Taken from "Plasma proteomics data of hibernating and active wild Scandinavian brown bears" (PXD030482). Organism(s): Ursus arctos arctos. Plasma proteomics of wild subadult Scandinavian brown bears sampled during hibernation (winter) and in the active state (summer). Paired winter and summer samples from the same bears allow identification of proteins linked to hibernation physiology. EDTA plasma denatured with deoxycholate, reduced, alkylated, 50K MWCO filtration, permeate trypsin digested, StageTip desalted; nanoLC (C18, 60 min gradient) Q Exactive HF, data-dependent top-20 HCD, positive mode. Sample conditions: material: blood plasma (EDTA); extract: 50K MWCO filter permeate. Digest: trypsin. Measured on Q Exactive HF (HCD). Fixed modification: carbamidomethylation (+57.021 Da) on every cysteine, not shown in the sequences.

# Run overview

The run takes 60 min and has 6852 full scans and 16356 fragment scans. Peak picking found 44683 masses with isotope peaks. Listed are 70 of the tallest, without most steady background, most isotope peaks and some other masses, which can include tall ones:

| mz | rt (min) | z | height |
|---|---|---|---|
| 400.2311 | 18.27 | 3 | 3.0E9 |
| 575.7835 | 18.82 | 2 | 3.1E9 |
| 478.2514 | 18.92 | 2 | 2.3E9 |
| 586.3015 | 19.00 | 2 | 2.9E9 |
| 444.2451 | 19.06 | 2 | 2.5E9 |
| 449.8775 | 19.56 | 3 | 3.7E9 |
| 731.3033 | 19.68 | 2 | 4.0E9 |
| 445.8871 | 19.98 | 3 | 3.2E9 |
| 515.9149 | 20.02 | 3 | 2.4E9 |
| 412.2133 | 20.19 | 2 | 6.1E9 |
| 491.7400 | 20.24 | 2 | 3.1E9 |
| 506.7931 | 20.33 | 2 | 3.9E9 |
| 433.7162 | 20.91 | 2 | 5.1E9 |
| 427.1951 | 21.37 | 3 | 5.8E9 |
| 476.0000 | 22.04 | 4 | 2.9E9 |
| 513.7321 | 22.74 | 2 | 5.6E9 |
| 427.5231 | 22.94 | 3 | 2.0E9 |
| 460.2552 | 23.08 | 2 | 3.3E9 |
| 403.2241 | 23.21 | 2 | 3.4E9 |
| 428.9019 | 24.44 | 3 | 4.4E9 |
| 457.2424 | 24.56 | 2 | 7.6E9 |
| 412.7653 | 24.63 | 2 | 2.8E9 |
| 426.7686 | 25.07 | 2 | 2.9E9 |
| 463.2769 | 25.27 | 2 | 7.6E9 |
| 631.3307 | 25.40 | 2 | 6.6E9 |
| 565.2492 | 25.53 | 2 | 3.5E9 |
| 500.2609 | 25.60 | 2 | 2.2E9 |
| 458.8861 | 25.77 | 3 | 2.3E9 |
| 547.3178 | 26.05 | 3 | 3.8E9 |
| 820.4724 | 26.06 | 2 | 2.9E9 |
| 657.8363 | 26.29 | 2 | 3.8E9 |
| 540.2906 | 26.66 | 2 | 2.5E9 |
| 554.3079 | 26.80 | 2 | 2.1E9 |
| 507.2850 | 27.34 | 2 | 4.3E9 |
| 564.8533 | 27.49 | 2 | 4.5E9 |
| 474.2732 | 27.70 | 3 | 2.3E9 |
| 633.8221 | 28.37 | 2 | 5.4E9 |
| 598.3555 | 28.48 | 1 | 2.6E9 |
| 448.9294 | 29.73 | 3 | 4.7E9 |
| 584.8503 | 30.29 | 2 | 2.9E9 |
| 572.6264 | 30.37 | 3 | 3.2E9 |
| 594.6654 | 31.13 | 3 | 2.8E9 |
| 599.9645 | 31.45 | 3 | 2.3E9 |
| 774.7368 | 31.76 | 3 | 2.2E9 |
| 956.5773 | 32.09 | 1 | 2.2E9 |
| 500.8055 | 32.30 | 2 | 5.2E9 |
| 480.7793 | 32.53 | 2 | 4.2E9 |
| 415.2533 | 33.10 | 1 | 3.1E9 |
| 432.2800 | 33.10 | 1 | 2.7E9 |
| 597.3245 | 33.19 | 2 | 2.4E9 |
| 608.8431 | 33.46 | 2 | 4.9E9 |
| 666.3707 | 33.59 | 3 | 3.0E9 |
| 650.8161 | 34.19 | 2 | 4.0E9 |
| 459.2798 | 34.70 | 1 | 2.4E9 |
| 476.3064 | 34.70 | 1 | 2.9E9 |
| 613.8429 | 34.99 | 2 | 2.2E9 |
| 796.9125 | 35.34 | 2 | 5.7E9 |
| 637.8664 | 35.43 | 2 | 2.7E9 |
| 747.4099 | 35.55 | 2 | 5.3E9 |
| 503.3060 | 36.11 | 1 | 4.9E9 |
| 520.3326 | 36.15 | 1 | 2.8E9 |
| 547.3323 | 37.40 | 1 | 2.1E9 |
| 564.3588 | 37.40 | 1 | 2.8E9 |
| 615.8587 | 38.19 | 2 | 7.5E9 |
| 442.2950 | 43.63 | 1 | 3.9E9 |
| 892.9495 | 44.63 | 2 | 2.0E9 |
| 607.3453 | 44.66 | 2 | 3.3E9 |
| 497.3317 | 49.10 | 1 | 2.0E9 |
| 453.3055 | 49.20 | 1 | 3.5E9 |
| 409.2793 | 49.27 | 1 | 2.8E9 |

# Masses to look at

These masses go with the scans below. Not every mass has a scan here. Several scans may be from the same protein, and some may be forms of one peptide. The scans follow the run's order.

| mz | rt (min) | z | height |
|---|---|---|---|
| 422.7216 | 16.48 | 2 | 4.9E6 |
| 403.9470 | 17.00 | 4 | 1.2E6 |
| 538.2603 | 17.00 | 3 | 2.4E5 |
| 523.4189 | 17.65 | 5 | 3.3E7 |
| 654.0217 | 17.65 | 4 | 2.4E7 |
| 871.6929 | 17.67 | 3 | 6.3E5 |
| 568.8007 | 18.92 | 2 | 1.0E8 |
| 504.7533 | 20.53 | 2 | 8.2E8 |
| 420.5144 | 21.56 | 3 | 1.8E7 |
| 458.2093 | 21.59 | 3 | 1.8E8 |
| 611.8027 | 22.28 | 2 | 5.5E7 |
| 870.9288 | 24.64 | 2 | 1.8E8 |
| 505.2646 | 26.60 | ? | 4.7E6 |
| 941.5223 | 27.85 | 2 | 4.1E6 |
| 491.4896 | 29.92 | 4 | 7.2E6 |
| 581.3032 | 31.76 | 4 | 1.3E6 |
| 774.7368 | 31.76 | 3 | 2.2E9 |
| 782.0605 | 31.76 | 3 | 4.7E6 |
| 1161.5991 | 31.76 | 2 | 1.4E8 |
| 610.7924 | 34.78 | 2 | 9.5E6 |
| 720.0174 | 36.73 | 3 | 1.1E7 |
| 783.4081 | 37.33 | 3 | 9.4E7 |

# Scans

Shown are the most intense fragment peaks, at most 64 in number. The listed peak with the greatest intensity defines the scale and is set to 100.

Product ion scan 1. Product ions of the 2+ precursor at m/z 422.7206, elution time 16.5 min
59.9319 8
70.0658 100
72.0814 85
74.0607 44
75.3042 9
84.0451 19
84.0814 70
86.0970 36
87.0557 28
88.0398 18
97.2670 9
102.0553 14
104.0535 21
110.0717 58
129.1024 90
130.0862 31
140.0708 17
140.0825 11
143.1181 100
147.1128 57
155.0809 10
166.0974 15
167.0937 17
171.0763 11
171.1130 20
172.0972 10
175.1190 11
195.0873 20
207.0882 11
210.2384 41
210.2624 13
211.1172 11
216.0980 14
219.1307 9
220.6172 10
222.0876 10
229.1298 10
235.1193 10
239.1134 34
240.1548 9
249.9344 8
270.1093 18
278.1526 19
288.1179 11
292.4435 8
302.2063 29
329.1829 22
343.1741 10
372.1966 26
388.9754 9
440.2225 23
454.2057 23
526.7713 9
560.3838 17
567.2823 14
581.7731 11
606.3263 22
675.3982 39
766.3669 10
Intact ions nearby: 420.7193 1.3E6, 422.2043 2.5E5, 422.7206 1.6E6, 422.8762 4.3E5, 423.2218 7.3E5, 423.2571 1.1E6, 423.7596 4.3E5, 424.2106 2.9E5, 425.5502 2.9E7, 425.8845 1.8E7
Putative IDs:
* THSQIMK (0.95)
From: Alpha-1-antitrypsin (LOC103669781, A0A384CND2, Ursus maritimus)
Peak assignments:
59.9319 8 ?
70.0658 100 ?
72.0814 85 ?
74.0607 44 a(1)
75.3042 9 ?
84.0451 19 imm. Q-NH3
84.0814 70 imm. K-NH3
86.0970 36 imm. L/I
87.0557 28 ?
88.0398 18 ?
97.2670 9 ?
102.0553 14 ?
104.0535 21 imm. M
110.0717 58 imm. H
129.1024 90 y(1)-H2O
130.0862 31 y(1)-NH3
140.0708 17 ?
140.0825 11 ?
143.1181 100 ?
147.1128 57 y(1)
155.0809 10 ?
166.0974 15 ?
167.0937 17 ?
171.0763 11 ?
171.1130 20 ?
172.0972 10 ?
175.1190 11 ?
195.0873 20 ?
207.0882 11 ?
210.2384 41 ?
210.2624 13 ?
211.1172 11 a(2)
216.0980 14 ?
219.1307 9 ?
220.6172 10 ?
222.0876 10 ?
229.1298 10 ?
235.1193 10 ?
239.1134 34 b(2)
240.1548 9 ?
249.9344 8 ?
270.1093 18 ?
278.1526 19 y(2)
288.1179 11 ?
292.4435 8 ?
302.2063 29 ?
329.1829 22 internal-SQI
343.1741 10 ?
372.1966 26 y(6)++
388.9754 9 ?
440.2225 23 ?
454.2057 23 b(4)
526.7713 9 ?
560.3838 17 ?
567.2823 14 b(5)
581.7731 11 ?
606.3263 22 y(5)
675.3982 39 ?
766.3669 10 ?

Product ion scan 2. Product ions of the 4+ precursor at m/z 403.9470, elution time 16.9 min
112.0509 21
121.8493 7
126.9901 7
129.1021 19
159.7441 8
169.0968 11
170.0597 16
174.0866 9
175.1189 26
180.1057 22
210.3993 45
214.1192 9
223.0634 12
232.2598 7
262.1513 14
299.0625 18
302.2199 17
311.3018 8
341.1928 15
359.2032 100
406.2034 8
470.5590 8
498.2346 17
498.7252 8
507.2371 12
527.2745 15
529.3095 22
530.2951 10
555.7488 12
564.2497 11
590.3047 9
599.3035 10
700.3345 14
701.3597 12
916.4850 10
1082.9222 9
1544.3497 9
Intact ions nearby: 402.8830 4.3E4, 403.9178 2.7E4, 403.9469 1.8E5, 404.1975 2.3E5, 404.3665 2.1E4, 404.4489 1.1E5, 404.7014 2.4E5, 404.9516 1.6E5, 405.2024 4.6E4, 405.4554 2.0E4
Putative IDs:
* VNSDGSHSKGDGIPSR (0.99)
From: Ig-like domain-containing protein (A0A452RJU0, Ursus americanus)
Peak assignments:
112.0509 21 ?
121.8493 7 ?
126.9901 7 ?
129.1021 19 ?
159.7441 8 ?
169.0968 11 ?
170.0597 16 ?
174.0866 9 ?
175.1189 26 y(1)
180.1057 22 y(3)++
210.3993 45 ?
214.1192 9 b(2)
223.0634 12 ?
232.2598 7 ?
262.1513 14 y(2)
299.0625 18 ?
302.2199 17 ?
311.3018 8 ?
341.1928 15 y(3)-H2O
359.2032 100 y(3)
406.2034 8 ?
470.5590 8 ?
498.2346 17 ?
498.7252 8 ?
507.2371 12 ?
527.2745 15 y(10)++
529.3095 22 y(5)
530.2951 10 ?
555.7488 12 ?
564.2497 11 ?
590.3047 9 ?
599.3035 10 y(12)++
700.3345 14 y(14)++
701.3597 12 y(7)
916.4850 10 y(9)
1082.9222 9 ?
1544.3497 9 ?

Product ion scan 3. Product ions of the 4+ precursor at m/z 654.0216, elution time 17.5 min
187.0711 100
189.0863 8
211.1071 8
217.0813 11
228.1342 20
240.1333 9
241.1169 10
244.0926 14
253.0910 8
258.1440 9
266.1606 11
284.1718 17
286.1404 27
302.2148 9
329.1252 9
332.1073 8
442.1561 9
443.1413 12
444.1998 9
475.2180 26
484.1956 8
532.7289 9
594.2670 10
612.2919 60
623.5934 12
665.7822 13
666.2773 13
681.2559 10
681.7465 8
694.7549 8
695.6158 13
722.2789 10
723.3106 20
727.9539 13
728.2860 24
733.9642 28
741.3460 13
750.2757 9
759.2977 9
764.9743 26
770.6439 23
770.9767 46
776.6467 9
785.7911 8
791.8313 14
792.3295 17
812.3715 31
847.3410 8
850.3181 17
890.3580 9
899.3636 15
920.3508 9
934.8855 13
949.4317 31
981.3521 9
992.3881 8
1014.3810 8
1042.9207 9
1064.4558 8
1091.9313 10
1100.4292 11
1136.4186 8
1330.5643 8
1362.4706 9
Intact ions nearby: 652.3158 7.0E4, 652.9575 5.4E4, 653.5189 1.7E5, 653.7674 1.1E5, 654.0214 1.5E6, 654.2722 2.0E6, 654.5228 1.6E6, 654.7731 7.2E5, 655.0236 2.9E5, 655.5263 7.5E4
Putative IDs:
* DAVQDTDASQHDHEDHAEPACHK (0.99)
From: Alpha-1-antitrypsin (LOC103669781, A0A384CND2, Ursus maritimus)
Peak assignments:
187.0711 100 b(2)
189.0863 8 internal-DT-CO
211.1071 8 ?
217.0813 11 internal-DT
228.1342 20 internal-VQ
240.1333 9 ?
241.1169 10 ?
244.0926 14 internal-QD
253.0910 8 internal-HD
258.1440 9 a(3)
266.1606 11 y(2)-H2O
284.1718 17 y(2)
286.1404 27 b(3)
302.2148 9 ?
329.1252 9 internal-PAC
332.1073 8 internal-DTD
442.1561 9 ?
443.1413 12 ?
444.1998 9 y(3)
475.2180 26 y(8)++
484.1956 8 ?
532.7289 9 y(9)++
594.2670 10 ?
612.2919 60 y(5)
623.5934 12 y(16)+++
665.7822 13 y(11)++
666.2773 13 ?
681.2559 10 ?
681.7465 8 ?
694.7549 8 ?
695.6158 13 y(18)+++
722.2789 10 ?
723.3106 20 y(12)++
727.9539 13 ?
728.2860 24 b(7)-NH3
733.9642 28 y(19)+++
741.3460 13 y(6)
750.2757 9 ?
759.2977 9 ?
764.9743 26 ?
770.6439 23 ?
770.9767 46 ?
776.6467 9 y(20)+++
785.7911 8 ?
791.8313 14 y(13)++
792.3295 17 y(13)++ isotope
812.3715 31 y(7)
847.3410 8 y(14)-NH3++
850.3181 17 ?
890.3580 9 y(15)-H2O++
899.3636 15 y(15)++
920.3508 9 ?
934.8855 13 y(16)++
949.4317 31 y(8)
981.3521 9 ?
992.3881 8 y(17)++
1014.3810 8 b(10)-NH3
1042.9207 9 y(18)++
1064.4558 8 y(9)
1091.9313 10 y(19)-NH3++
1100.4292 11 y(19)++
1136.4186 8 ?
1330.5643 8 y(11)
1362.4706 9 ?

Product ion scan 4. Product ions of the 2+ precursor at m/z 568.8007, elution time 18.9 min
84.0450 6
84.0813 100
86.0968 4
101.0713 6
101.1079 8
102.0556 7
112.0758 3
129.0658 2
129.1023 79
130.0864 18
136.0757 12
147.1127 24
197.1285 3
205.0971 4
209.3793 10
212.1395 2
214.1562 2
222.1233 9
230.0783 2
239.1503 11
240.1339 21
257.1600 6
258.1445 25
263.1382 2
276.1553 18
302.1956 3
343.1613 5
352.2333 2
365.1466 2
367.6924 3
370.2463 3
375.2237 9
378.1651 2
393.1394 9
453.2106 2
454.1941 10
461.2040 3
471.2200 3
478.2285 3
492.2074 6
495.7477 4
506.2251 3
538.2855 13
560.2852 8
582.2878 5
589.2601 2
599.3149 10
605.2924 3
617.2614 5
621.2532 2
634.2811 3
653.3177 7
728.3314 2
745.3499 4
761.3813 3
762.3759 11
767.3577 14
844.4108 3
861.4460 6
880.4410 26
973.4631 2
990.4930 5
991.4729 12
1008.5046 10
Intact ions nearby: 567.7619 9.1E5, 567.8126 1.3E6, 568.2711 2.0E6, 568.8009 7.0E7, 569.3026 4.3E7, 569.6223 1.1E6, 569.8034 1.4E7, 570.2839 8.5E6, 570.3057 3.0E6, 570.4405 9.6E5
Putative IDs:
* KQINDYVEK (0.99)
From: Alpha-1-antitrypsin (LOC103669781, A0A384CND2, Ursus maritimus)
Peak assignments:
84.0450 6 imm. E-H2O
84.0813 100 imm. K-NH3
86.0968 4 imm. L/I
101.0713 6 imm. Q
101.1079 8 a(1)
102.0556 7 imm. E
112.0758 3 ?
129.0658 2 ?
129.1023 79 y(1)-H2O
130.0864 18 y(1)-NH3
136.0757 12 imm. Y
147.1127 24 y(1)
197.1285 3 ?
205.0971 4 ?
209.3793 10 ?
212.1395 2 ?
214.1562 2 ?
222.1233 9 ?
230.0783 2 internal-ND
239.1503 11 b(2)-H2O
240.1339 21 b(2)-NH3
257.1600 6 b(2)
258.1445 25 y(2)-H2O
263.1382 2 internal-YV
276.1553 18 y(2)
302.1956 3 ?
343.1613 5 internal-IND
352.2333 2 b(3)-H2O
365.1466 2 ?
367.6924 3 ?
370.2463 3 b(3)
375.2237 9 y(3)
378.1651 2 internal-DYV
393.1394 9 internal-NDY
453.2106 2 ?
454.1941 10 ?
461.2040 3 ?
471.2200 3 internal-QIND
478.2285 3 ?
492.2074 6 internal-NDYV
495.7477 4 b(8)++
506.2251 3 internal-INDY
538.2855 13 y(4)
560.2852 8 parent-NH3++
582.2878 5 b(5)-NH3
589.2601 2 ?
599.3149 10 b(5)
605.2924 3 ?
617.2614 5 ?
621.2532 2 ?
634.2811 3 ?
653.3177 7 y(5)
728.3314 2 ?
745.3499 4 b(6)-NH3
761.3813 3 ?
762.3759 11 b(6)
767.3577 14 y(6)
844.4108 3 ?
861.4460 6 b(7)
880.4410 26 y(7)
973.4631 2 b(8)-NH3
990.4930 5 b(8)
991.4729 12 y(8)-NH3
1008.5046 10 y(8)

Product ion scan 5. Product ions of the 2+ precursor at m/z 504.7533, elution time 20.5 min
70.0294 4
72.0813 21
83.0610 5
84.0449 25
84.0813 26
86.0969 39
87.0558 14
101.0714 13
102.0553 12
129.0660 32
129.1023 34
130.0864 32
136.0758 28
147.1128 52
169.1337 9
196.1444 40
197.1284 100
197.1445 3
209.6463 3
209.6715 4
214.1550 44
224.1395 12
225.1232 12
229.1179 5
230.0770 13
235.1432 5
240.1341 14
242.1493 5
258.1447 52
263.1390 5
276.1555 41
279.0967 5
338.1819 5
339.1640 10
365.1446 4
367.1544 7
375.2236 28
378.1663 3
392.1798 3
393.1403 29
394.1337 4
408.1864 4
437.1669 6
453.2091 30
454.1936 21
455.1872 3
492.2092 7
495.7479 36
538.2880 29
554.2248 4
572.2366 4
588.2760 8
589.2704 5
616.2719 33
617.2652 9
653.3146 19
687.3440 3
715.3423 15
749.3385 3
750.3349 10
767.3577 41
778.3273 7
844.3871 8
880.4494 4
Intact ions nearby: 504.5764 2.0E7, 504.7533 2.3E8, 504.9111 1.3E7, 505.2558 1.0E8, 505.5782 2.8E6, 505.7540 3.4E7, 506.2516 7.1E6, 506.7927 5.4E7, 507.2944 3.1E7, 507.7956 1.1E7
Compared with scan 4, the neutral mass is about 128.09 Da lighter. Recurring here: scan 4's y(1), y(2), y(3), y(4), y(5), y(6) and y(7). Shifted by that mass: that scan's b(3) to 242.15 (b(2) here).
Putative IDs:
* QINDYVEK (0.99)
From: Alpha-1-antitrypsin (LOC103669781, A0A384CND2, Ursus maritimus)
Peak assignments:
70.0294 4 ?
72.0813 21 imm. V
83.0610 5 ?
84.0449 25 imm. E-H2O
84.0813 26 imm. K-NH3
86.0969 39 imm. L/I
87.0558 14 imm. N
101.0714 13 a(1)
102.0553 12 imm. E
129.0660 32 ?
129.1023 34 y(1)-H2O
130.0864 32 y(1)-NH3
136.0758 28 imm. Y
147.1128 52 y(1)
169.1337 9 ?
196.1444 40 ?
197.1284 100 ?
197.1445 3 ?
209.6463 3 ?
209.6715 4 ?
214.1550 44 a(2)
224.1395 12 b(2)-H2O
225.1232 12 b(2)-NH3
229.1179 5 internal-VE
230.0770 13 internal-ND
235.1432 5 internal-YV-CO
240.1341 14 ?
242.1493 5 b(2)
258.1447 52 y(2)-H2O
263.1390 5 internal-YV
276.1555 41 y(2)
279.0967 5 internal-DY
338.1819 5 b(3)-H2O
339.1640 10 b(3)-NH3
365.1446 4 ?
367.1544 7 ?
375.2236 28 y(3)
378.1663 3 internal-DYV
392.1798 3 internal-YVE
393.1403 29 internal-NDY
394.1337 4 ?
408.1864 4 ?
437.1669 6 ?
453.2091 30 b(4)-H2O
454.1936 21 b(4)-NH3
455.1872 3 ?
492.2092 7 internal-NDYV
495.7479 36 parent-H2O++
538.2880 29 y(4)
554.2248 4 ?
572.2366 4 ?
588.2760 8 ?
589.2704 5 ?
616.2719 33 b(5)-H2O
617.2652 9 ?
653.3146 19 y(5)
687.3440 3 ?
715.3423 15 b(6)-H2O
749.3385 3 ?
750.3349 10 y(6)-NH3
767.3577 41 y(6)
778.3273 7 ?
844.3871 8 b(7)-H2O
880.4494 4 y(7)

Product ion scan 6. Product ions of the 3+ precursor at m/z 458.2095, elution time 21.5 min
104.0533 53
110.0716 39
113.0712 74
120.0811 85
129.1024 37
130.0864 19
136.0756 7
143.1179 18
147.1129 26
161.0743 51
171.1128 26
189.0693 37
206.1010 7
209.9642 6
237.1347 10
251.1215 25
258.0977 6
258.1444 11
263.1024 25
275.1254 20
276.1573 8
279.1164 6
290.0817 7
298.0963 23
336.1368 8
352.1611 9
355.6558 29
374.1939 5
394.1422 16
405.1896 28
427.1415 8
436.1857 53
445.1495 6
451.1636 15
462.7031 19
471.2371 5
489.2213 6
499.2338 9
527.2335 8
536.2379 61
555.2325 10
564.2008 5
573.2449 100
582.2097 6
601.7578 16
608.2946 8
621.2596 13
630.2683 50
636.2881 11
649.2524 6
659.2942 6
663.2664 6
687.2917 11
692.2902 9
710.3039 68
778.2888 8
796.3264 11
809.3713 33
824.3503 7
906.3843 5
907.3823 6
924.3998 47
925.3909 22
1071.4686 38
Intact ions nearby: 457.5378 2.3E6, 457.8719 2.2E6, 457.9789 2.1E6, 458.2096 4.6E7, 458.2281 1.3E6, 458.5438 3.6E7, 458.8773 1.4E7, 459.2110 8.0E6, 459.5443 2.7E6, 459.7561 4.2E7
Putative IDs:
* LGMFDVHHCEK (0.99)
From: Alpha-1-antitrypsin (LOC103669781, A0A384CND2, Ursus maritimus)
Peak assignments:
104.0533 53 imm. M
110.0716 39 imm. H
113.0712 74 ?
120.0811 85 imm. F
129.1024 37 y(1)-H2O
130.0864 19 y(1)-NH3
136.0756 7 ?
143.1179 18 a(2)
147.1129 26 y(1)
161.0743 51 internal-GM-CO
171.1128 26 b(2)
189.0693 37 internal-GM
206.1010 7 ?
209.9642 6 ?
237.1347 10 internal-VH
251.1215 25 internal-MF-CO
258.0977 6 ?
258.1444 11 y(2)-H2O
263.1024 25 internal-FD
275.1254 20 internal-HH
276.1573 8 y(2)
279.1164 6 internal-MF
290.0817 7 internal-CE
298.0963 23 internal-HC
336.1368 8 internal-GMF
352.1611 9 internal-DVH
355.6558 29 y(5)++
374.1939 5 internal-VHH
394.1422 16 internal-MFD
405.1896 28 y(6)++
427.1415 8 internal-HCE
436.1857 53 y(3)
445.1495 6 ?
451.1636 15 internal-GMFD
462.7031 19 y(7)++
471.2371 5 ?
489.2213 6 internal-DVHH
499.2338 9 internal-FDVH
527.2335 8 y(8)-H2O++
536.2379 61 y(8)++
555.2325 10 y(4)-H2O
564.2008 5 internal-HHCE
573.2449 100 y(4)
582.2097 6 ?
601.7578 16 y(9)++
608.2946 8 ?
621.2596 13 y(10)-H2O++
630.2683 50 y(10)++
636.2881 11 ?
649.2524 6 ?
659.2942 6 ?
663.2664 6 ?
687.2917 11 ?
692.2902 9 y(5)-H2O
710.3039 68 y(5)
778.2888 8 ?
796.3264 11 ?
809.3713 33 y(6)
824.3503 7 ?
906.3843 5 y(7)-H2O
907.3823 6 y(7)-H2O isotope
924.3998 47 y(7)
925.3909 22 ?
1071.4686 38 y(8)

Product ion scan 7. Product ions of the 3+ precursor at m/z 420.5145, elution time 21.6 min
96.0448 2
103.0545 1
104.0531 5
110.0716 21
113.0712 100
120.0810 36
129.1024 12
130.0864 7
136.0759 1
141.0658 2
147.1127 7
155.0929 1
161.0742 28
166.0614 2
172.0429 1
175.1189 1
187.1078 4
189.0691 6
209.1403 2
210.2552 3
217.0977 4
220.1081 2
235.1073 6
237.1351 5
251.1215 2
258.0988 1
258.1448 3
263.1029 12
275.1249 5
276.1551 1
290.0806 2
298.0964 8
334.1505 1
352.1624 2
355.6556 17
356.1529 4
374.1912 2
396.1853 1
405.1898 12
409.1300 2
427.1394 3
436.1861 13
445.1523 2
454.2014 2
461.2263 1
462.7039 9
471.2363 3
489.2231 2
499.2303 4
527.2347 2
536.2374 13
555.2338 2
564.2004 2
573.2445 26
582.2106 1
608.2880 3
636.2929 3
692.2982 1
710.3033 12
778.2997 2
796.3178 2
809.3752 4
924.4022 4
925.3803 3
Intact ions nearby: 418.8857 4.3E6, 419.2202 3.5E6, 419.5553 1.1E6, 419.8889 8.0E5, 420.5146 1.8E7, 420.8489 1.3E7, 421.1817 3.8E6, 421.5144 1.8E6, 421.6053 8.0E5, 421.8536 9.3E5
Against scan 6, the neutral mass is about 113.08 Da lighter. Shared peaks include that scan's y(4), y(5), y(5)++, y(6), y(6)++, y(7), y(7)++ and y(8)++.
Putative IDs:
* GMFDVHHCEK (0.99)
From: Alpha-1-antitrypsin (LOC103669781, A0A384CND2, Ursus maritimus)
Peak assignments:
96.0448 2 ?
103.0545 1 ?
104.0531 5 imm. M
110.0716 21 imm. H
113.0712 100 ?
120.0810 36 imm. F
129.1024 12 y(1)-H2O
130.0864 7 y(1)-NH3
136.0759 1 ?
141.0658 2 ?
147.1127 7 y(1)
155.0929 1 ?
161.0742 28 a(2)
166.0614 2 ?
172.0429 1 ?
175.1189 1 ?
187.1078 4 ?
189.0691 6 b(2)
209.1403 2 internal-VH-CO
210.2552 3 ?
217.0977 4 ?
220.1081 2 ?
235.1073 6 internal-FD-CO
237.1351 5 internal-VH
251.1215 2 ?
258.0988 1 ?
258.1448 3 y(2)-H2O
263.1029 12 internal-FD
275.1249 5 internal-HH
276.1551 1 y(2)
290.0806 2 internal-CE
298.0964 8 internal-HC
334.1505 1 ?
352.1624 2 internal-DVH
355.6556 17 y(5)++
356.1529 4 ?
374.1912 2 internal-VHH
396.1853 1 y(6)-H2O++
405.1898 12 y(6)++
409.1300 2 internal-HCE-H2O
427.1394 3 internal-HCE
436.1861 13 y(3)
445.1523 2 ?
454.2014 2 ?
461.2263 1 ?
462.7039 9 y(7)++
471.2363 3 ?
489.2231 2 internal-DVHH
499.2303 4 internal-FDVH
527.2347 2 y(8)-H2O++
536.2374 13 y(8)++
555.2338 2 y(4)-H2O
564.2004 2 internal-HHCE
573.2445 26 y(4)
582.2106 1 ?
608.2880 3 ?
636.2929 3 ?
692.2982 1 y(5)-H2O
710.3033 12 y(5)
778.2997 2 ?
796.3178 2 ?
809.3752 4 y(6)
924.4022 4 y(7)
925.3803 3 ?

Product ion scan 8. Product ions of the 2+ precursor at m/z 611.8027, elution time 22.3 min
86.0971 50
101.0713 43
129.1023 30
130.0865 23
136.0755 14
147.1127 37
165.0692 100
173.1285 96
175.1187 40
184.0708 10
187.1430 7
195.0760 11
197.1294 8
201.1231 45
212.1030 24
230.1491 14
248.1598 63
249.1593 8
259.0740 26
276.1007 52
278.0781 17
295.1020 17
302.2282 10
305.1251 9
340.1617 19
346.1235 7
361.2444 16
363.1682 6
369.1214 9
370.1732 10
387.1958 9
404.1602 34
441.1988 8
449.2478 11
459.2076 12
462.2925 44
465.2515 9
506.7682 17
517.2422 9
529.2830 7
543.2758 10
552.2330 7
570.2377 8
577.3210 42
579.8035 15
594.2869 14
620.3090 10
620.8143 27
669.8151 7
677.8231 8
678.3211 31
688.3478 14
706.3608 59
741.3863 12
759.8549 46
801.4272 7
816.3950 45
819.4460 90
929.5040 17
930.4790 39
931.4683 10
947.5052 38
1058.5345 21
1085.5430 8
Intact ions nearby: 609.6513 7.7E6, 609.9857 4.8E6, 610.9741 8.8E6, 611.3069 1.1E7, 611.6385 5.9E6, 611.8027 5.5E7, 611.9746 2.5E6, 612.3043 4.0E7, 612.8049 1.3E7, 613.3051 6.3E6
Putative IDs:
* M(ox)QQLEDTLTK (0.99)
From: Alpha-1-antitrypsin (LOC103669781, A0A384CND2, Ursus maritimus)
Peak assignments:
86.0971 50 imm. L/I
101.0713 43 imm. Q
129.1023 30 y(1)-H2O
130.0865 23 y(1)-NH3
136.0755 14 ?
147.1127 37 y(1)
165.0692 100 ?
173.1285 96 ?
175.1187 40 ?
184.0708 10 ?
187.1430 7 ?
195.0760 11 ?
197.1294 8 ?
201.1231 45 ?
212.1030 24 b(2)-CH4SO
230.1491 14 y(2)-H2O
248.1598 63 y(2)
249.1593 8 ?
259.0740 26 b(2)-NH3
276.1007 52 b(2)
278.0781 17 ?
295.1020 17 ?
302.2282 10 ?
305.1251 9 ?
340.1617 19 b(3)-CH4SO
346.1235 7 internal-EDT
361.2444 16 y(3)
363.1682 6 ?
369.1214 9 ?
370.1732 10 ?
387.1958 9 ?
404.1602 34 b(3)
441.1988 8 ?
449.2478 11 ?
459.2076 12 internal-LEDT
462.2925 44 y(4)
465.2515 9 y(8)-H2O++
506.7682 17 ?
517.2422 9 b(4)
529.2830 7 y(9)-H2O++
543.2758 10 ?
552.2330 7 ?
570.2377 8 ?
577.3210 42 y(5)
579.8035 15 parent-CH4SO++
594.2869 14 ?
620.3090 10 ?
620.8143 27 ?
669.8151 7 ?
677.8231 8 ?
678.3211 31 ?
688.3478 14 y(6)-H2O
706.3608 59 y(6)
741.3863 12 ?
759.8549 46 ?
801.4272 7 y(7)-H2O
816.3950 45 ?
819.4460 90 y(7)
929.5040 17 ?
930.4790 39 y(8)-NH3
931.4683 10 ?
947.5052 38 y(8)
1058.5345 21 y(9)-NH3
1085.5430 8 ?

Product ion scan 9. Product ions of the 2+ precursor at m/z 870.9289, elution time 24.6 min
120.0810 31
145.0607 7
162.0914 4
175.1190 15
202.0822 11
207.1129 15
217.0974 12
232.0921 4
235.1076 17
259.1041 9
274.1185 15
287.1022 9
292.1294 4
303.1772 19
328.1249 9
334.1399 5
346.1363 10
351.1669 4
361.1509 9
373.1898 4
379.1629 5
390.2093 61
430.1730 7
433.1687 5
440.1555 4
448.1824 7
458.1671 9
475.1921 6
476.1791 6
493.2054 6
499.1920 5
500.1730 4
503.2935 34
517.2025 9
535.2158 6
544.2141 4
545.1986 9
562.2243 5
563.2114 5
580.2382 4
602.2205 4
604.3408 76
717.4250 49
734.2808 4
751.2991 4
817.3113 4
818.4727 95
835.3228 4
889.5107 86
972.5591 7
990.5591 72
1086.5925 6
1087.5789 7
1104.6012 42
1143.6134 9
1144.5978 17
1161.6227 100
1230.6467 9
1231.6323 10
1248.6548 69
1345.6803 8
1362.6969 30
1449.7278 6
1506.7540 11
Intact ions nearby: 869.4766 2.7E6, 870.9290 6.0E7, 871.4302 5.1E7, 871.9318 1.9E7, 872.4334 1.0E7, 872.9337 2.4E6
Putative IDs:
* FSGSNSGNTATLTISGAR (0.99)
From: Ig-like domain-containing protein (A0A452QLV6, Ursus americanus)
Peak assignments:
120.0810 31 imm. F
145.0607 7 internal-SG
162.0914 4 ?
175.1190 15 y(1)
202.0822 11 internal-SN
207.1129 15 a(2)
217.0974 12 b(2)-H2O
232.0921 4 internal-SGS
235.1076 17 b(2)
259.1041 9 internal-GSN
274.1185 15 b(3)-H2O
287.1022 9 ?
292.1294 4 b(3)
303.1772 19 y(3)
328.1249 9 ?
334.1399 5 ?
346.1363 10 internal-SGSN
351.1669 4 a(4)
361.1509 9 b(4)-H2O
373.1898 4 ?
379.1629 5 b(4)
390.2093 61 y(4)
430.1730 7 ?
433.1687 5 ?
440.1555 4 ?
448.1824 7 ?
458.1671 9 ?
475.1921 6 b(5)-H2O
476.1791 6 b(5)-NH3
493.2054 6 b(5)
499.1920 5 ?
500.1730 4 ?
503.2935 34 y(5)
517.2025 9 ?
535.2158 6 ?
544.2141 4 ?
545.1986 9 ?
562.2243 5 b(6)-H2O
563.2114 5 b(6)-NH3
580.2382 4 b(6)
602.2205 4 ?
604.3408 76 y(6)
717.4250 49 y(7)
734.2808 4 b(8)-NH3
751.2991 4 b(8)
817.3113 4 ?
818.4727 95 y(8)
835.3228 4 b(9)-NH3
889.5107 86 y(9)
972.5591 7 ?
990.5591 72 y(10)
1086.5925 6 y(11)-H2O
1087.5789 7 y(11)-NH3
1104.6012 42 y(11)
1143.6134 9 y(12)-H2O
1144.5978 17 y(12)-NH3
1161.6227 100 y(12)
1230.6467 9 y(13)-H2O
1231.6323 10 y(13)-NH3
1248.6548 69 y(13)
1345.6803 8 y(14)-NH3
1362.6969 30 y(14)
1449.7278 6 y(15)
1506.7540 11 y(16)

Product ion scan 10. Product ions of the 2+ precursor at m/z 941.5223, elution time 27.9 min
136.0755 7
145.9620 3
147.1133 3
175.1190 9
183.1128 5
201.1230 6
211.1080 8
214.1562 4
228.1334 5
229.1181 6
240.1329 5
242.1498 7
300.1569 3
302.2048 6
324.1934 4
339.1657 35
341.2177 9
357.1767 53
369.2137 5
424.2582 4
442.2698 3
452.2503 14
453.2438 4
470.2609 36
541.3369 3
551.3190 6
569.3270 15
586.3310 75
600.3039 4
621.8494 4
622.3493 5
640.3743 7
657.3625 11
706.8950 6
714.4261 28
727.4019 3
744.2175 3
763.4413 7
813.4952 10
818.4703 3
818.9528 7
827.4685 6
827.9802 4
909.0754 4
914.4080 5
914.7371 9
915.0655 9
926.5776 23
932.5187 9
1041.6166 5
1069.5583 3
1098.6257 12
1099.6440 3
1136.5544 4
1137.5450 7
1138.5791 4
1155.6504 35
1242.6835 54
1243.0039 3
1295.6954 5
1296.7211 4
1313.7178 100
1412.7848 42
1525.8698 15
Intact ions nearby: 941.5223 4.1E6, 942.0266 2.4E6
Putative IDs:
* EVQLVASGGDLVKPGGSLR (0.75)
Peak assignments:
136.0755 7 ?
145.9620 3 ?
147.1133 3 ?
175.1190 9 y(1)
183.1128 5 ?
201.1230 6 a(2)
211.1080 8 b(2)-H2O
214.1562 4 internal-QL-CO
228.1334 5 internal-VQ
229.1181 6 b(2)
240.1329 5 ?
242.1498 7 internal-QL
300.1569 3 ?
302.2048 6 ?
324.1934 4 ?
339.1657 35 b(3)-H2O
341.2177 9 internal-VQL
357.1767 53 b(3)
369.2137 5 ?
424.2582 4 ?
442.2698 3 a(4)
452.2503 14 b(4)-H2O
453.2438 4 ?
470.2609 36 b(4)
541.3369 3 a(5)
551.3190 6 b(5)-H2O
569.3270 15 b(5)
586.3310 75 y(6)
600.3039 4 ?
621.8494 4 y(13)++
622.3493 5 y(13)++ isotope
640.3743 7 ?
657.3625 11 y(14)++
706.8950 6 y(15)++
714.4261 28 y(7)
727.4019 3 b(7)
744.2175 3 ?
763.4413 7 y(16)++
813.4952 10 y(8)
818.4703 3 y(17)-H2O++
818.9528 7 y(17)-NH3++
827.4685 6 y(17)++
827.9802 4 ?
909.0754 4 ?
914.4080 5 ?
914.7371 9 ?
915.0655 9 ?
926.5776 23 y(9)
932.5187 9 parent-H2O++
1041.6166 5 ?
1069.5583 3 b(11)
1098.6257 12 y(11)
1099.6440 3 ?
1136.5544 4 ?
1137.5450 7 ?
1138.5791 4 ?
1155.6504 35 y(12)
1242.6835 54 y(13)
1243.0039 3 ?
1295.6954 5 y(14)-H2O
1296.7211 4 b(13)
1313.7178 100 y(14)
1412.7848 42 y(15)
1525.8698 15 y(16)

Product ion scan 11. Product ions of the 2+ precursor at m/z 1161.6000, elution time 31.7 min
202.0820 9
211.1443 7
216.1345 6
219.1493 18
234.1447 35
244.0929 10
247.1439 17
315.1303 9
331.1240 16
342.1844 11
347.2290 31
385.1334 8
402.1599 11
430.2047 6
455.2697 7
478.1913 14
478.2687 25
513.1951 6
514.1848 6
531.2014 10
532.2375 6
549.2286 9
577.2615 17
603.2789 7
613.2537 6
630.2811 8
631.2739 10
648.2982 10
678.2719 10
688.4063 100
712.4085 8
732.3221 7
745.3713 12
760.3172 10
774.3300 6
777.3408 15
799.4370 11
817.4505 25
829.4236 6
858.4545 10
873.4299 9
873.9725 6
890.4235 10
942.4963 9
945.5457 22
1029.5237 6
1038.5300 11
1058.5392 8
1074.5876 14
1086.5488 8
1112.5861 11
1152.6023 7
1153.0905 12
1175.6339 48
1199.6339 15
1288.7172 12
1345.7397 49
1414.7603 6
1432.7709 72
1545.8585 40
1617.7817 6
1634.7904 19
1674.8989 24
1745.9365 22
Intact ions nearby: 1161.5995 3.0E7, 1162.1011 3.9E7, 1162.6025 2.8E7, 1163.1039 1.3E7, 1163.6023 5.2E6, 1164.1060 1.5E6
Putative IDs:
* VFSNEAELSGITEKEPLMLSK (0.99)
From: Alpha-1-antitrypsin (LOC103669781, A0A384CND2, Ursus maritimus)
Peak assignments:
202.0820 9 internal-SN
211.1443 7 internal-PL
216.1345 6 y(2)-H2O
219.1493 18 a(2)
234.1447 35 y(2)
244.0929 10 internal-NE
247.1439 17 b(2)
315.1303 9 internal-NEA
331.1240 16 internal-SNE
342.1844 11 internal-PLM
347.2290 31 y(3)
385.1334 8 ?
402.1599 11 internal-SNEA
430.2047 6 b(4)-H2O
455.2697 7 internal-PLML
478.1913 14 internal-FSNE
478.2687 25 y(4)
513.1951 6 ?
514.1848 6 ?
531.2014 10 ?
532.2375 6 ?
549.2286 9 ?
577.2615 17 b(5)
603.2789 7 ?
613.2537 6 ?
630.2811 8 ?
631.2739 10 b(6)-NH3
648.2982 10 b(6)
678.2719 10 ?
688.4063 100 y(6)
712.4085 8 ?
732.3221 7 ?
745.3713 12 ?
760.3172 10 b(7)-NH3
774.3300 6 ?
777.3408 15 b(7)
799.4370 11 y(7)-H2O
817.4505 25 y(7)
829.4236 6 ?
858.4545 10 ?
873.4299 9 ?
873.9725 6 ?
890.4235 10 b(8)
942.4963 9 ?
945.5457 22 y(8)
1029.5237 6 y(19)-H2O++
1038.5300 11 y(19)++
1058.5392 8 ?
1074.5876 14 y(9)
1086.5488 8 ?
1112.5861 11 ?
1152.6023 7 parent-H2O++
1153.0905 12 parent-NH3++
1175.6339 48 y(10)
1199.6339 15 ?
1288.7172 12 y(11)
1345.7397 49 y(12)
1414.7603 6 y(13)-H2O
1432.7709 72 y(13)
1545.8585 40 y(14)
1617.7817 6 ?
1634.7904 19 b(15)
1674.8989 24 y(15)
1745.9365 22 y(16)

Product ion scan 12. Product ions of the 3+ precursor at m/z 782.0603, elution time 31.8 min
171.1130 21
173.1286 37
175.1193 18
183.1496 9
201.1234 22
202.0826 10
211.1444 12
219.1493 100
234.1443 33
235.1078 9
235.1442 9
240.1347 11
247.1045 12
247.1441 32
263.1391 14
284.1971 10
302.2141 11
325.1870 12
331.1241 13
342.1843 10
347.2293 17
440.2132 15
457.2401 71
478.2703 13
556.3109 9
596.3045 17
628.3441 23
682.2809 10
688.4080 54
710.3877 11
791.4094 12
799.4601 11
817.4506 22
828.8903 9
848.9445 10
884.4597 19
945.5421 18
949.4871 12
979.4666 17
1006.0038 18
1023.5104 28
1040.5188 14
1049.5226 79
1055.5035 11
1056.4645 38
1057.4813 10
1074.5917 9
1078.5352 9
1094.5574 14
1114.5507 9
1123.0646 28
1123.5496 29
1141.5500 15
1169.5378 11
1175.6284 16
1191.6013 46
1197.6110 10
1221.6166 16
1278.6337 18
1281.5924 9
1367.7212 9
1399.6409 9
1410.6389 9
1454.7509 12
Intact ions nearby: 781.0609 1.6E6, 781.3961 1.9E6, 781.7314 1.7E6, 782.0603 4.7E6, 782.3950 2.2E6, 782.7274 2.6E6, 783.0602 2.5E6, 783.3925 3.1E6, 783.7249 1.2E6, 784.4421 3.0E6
Putative IDs: no reliable match

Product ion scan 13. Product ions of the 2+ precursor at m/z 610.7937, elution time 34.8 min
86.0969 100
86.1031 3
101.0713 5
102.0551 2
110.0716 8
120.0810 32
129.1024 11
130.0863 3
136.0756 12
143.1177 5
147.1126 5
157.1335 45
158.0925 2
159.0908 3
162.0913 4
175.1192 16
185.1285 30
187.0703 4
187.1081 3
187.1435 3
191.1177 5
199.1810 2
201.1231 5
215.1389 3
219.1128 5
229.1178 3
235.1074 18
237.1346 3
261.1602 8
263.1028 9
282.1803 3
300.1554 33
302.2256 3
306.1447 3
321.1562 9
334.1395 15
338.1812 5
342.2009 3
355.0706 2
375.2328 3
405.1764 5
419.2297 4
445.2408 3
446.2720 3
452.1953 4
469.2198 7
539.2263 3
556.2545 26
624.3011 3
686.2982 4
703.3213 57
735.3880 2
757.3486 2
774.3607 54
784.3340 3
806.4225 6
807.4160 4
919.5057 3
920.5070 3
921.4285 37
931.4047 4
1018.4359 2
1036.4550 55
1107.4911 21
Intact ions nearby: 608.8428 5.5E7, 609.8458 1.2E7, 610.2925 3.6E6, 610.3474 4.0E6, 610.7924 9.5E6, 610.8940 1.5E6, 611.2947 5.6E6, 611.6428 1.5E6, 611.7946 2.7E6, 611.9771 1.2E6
Putative IDs:
* LADFAFSMYR (0.99)
From: Alpha-1-antitrypsin (LOC103669781, A0A384CND2, Ursus maritimus)
Peak assignments:
86.0969 100 imm. L/I
86.1031 3 ?
101.0713 5 ?
102.0551 2 ?
110.0716 8 ?
120.0810 32 imm. F
129.1024 11 ?
130.0863 3 ?
136.0756 12 imm. Y
143.1177 5 ?
147.1126 5 ?
157.1335 45 a(2)
158.0925 2 y(1)-NH3
159.0908 3 ?
162.0913 4 ?
175.1192 16 y(1)
185.1285 30 b(2)
187.0703 4 internal-AD
187.1081 3 ?
187.1435 3 ?
191.1177 5 internal-FA-CO
199.1810 2 ?
201.1231 5 ?
215.1389 3 ?
219.1128 5 internal-FA
229.1178 3 ?
235.1074 18 internal-FS
237.1346 3 ?
261.1602 8 ?
263.1028 9 internal-DF
282.1803 3 ?
300.1554 33 b(3)
302.2256 3 ?
306.1447 3 internal-AFS
321.1562 9 y(2)-NH3
334.1395 15 internal-ADF
338.1812 5 y(2)
342.2009 3 ?
355.0706 2 ?
375.2328 3 ?
405.1764 5 internal-ADFA
419.2297 4 ?
445.2408 3 ?
446.2720 3 ?
452.1953 4 y(3)-NH3
469.2198 7 y(3)
539.2263 3 y(4)-NH3
556.2545 26 y(4)
624.3011 3 ?
686.2982 4 y(5)-NH3
703.3213 57 y(5)
735.3880 2 ?
757.3486 2 ?
774.3607 54 y(6)
784.3340 3 ?
806.4225 6 ?
807.4160 4 ?
919.5057 3 ?
920.5070 3 ?
921.4285 37 y(7)
931.4047 4 ?
1018.4359 2 y(8)-H2O
1036.4550 55 y(8)
1107.4911 21 y(9)

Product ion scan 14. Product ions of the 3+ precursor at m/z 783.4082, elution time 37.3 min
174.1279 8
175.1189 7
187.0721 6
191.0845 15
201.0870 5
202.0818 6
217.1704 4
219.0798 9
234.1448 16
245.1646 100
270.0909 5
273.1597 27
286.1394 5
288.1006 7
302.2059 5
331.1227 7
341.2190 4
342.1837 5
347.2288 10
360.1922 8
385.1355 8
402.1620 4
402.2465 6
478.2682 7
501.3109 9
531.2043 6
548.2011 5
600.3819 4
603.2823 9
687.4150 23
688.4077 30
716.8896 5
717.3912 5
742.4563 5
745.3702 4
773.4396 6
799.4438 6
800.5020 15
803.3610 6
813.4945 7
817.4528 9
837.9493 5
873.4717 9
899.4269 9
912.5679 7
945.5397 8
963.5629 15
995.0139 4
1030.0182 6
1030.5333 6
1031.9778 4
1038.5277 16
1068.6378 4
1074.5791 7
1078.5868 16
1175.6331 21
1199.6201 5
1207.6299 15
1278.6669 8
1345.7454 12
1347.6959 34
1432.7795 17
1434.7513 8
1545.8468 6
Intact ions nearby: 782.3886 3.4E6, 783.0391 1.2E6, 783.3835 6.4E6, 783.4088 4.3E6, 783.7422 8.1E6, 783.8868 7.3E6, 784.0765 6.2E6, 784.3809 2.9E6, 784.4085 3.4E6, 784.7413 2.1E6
Compared with scan 11, the neutral mass is about 26.02 Da heavier. Recurring here: that scan's y(7), y(8), y(9), y(10), y(12), y(13), y(14) and y(19)++. Shifted by that mass: scan 11's b(2) to 273.16, b(5) to 603.28, b(7) to 803.36.
Putative IDs:
* (+26)-VFSNEAELSGITEKEPLMLSK (0.80)
From: Alpha-1-antitrypsin (LOC103669781, A0A384CND2, Ursus maritimus), if the peptide is right
Peak assignments:
174.1279 8 ?
175.1189 7 ?
187.0721 6 ?
191.0845 15 ?
201.0870 5 internal-EA
202.0818 6 internal-SN
217.1704 4 ?
219.0798 9 ?
234.1448 16 y(2)
245.1646 100 a(2)
270.0909 5 ?
273.1597 27 b(2)
286.1394 5 ?
288.1006 7 ?
302.2059 5 ?
331.1227 7 internal-SNE
341.2190 4 ?
342.1837 5 b(3)-H2O
347.2288 10 y(3)
360.1922 8 b(3)
385.1355 8 ?
402.1620 4 internal-SNEA
402.2465 6 ?
478.2682 7 y(4)
501.3109 9 ?
531.2043 6 ?
548.2011 5 ?
600.3819 4 ?
603.2823 9 b(5)
687.4150 23 ?
688.4077 30 y(6)
716.8896 5 y(13)++
717.3912 5 y(13)++ isotope
742.4563 5 ?
745.3702 4 ?
773.4396 6 y(14)++
799.4438 6 y(7)-H2O
800.5020 15 ?
803.3610 6 b(7)
813.4945 7 ?
817.4528 9 y(7)
837.9493 5 y(15)++
873.4717 9 y(16)++
899.4269 9 b(8)-NH3
912.5679 7 ?
945.5397 8 y(8)
963.5629 15 ?
995.0139 4 y(18)++
1030.0182 6 y(19)-NH3++
1030.5333 6 ?
1031.9778 4 ?
1038.5277 16 y(19)++
1068.6378 4 ?
1074.5791 7 y(9)
1078.5868 16 ?
1175.6331 21 y(10)
1199.6201 5 ?
1207.6299 15 ?
1278.6669 8 ?
1345.7454 12 y(12)
1347.6959 34 ?
1432.7795 17 y(13)
1434.7513 8 ?
1545.8468 6 y(14)

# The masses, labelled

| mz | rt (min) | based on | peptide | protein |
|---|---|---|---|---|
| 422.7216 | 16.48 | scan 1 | THSQIMK | Alpha-1-antitrypsin (A0A384CND2) |
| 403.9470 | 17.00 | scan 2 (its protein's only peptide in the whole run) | VNSDGSHSKGDGIPSR | Ig-like domain-containing protein (A0A452RJU0) (rests on one peptide) |
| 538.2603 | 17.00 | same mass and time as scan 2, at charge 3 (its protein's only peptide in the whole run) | VNSDGSHSKGDGIPSR | Ig-like domain-containing protein (A0A452RJU0) (rests on one peptide) |
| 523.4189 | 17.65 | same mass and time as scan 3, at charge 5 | DAVQDTDASQHDHEDHAEPACHK | Alpha-1-antitrypsin (A0A384CND2) |
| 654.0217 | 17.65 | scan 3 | DAVQDTDASQHDHEDHAEPACHK | Alpha-1-antitrypsin (A0A384CND2) |
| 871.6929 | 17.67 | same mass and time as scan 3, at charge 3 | DAVQDTDASQHDHEDHAEPACHK | Alpha-1-antitrypsin (A0A384CND2) |
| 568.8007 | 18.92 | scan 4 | KQINDYVEK | Alpha-1-antitrypsin (A0A384CND2) |
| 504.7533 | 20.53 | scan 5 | QINDYVEK | Alpha-1-antitrypsin (A0A384CND2) |
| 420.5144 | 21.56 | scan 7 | GMFDVHHCEK | Alpha-1-antitrypsin (A0A384CND2) |
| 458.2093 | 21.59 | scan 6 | LGMFDVHHCEK | Alpha-1-antitrypsin (A0A384CND2) |
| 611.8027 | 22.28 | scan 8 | M(ox)QQLEDTLTK | Alpha-1-antitrypsin (A0A384CND2) |
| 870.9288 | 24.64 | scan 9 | FSGSNSGNTATLTISGAR | Ig-like domain-containing protein (A0A452QLV6) |
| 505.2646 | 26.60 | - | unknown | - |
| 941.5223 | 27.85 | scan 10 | EVQLVASGGDLVKPGGSLR (uncertain) | - |
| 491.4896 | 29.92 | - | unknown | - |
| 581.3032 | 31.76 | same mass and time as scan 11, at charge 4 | VFSNEAELSGITEKEPLMLSK | Alpha-1-antitrypsin (A0A384CND2) |
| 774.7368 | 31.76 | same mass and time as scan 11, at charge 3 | VFSNEAELSGITEKEPLMLSK | Alpha-1-antitrypsin (A0A384CND2) |
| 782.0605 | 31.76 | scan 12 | unknown | - |
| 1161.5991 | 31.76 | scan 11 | VFSNEAELSGITEKEPLMLSK | Alpha-1-antitrypsin (A0A384CND2) |
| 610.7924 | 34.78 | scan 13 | LADFAFSMYR | Alpha-1-antitrypsin (A0A384CND2) |
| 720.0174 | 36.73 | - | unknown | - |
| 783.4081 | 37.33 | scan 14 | (+26)-VFSNEAELSGITEKEPLMLSK (uncertain) | Alpha-1-antitrypsin (A0A384CND2), if the peptide is right |

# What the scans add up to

- Scans 1, 3, 4, 5, 6, 7, 8, 11 and 13: 9 peptides of Alpha-1-antitrypsin (LOC103669781, A0A384CND2, Ursus maritimus). These scans cover residues 30-52, 57-66, 99-105, 182-190, 251-261, 287-296 and 338-358 of its 421 residues. Scan 14 may belong here too.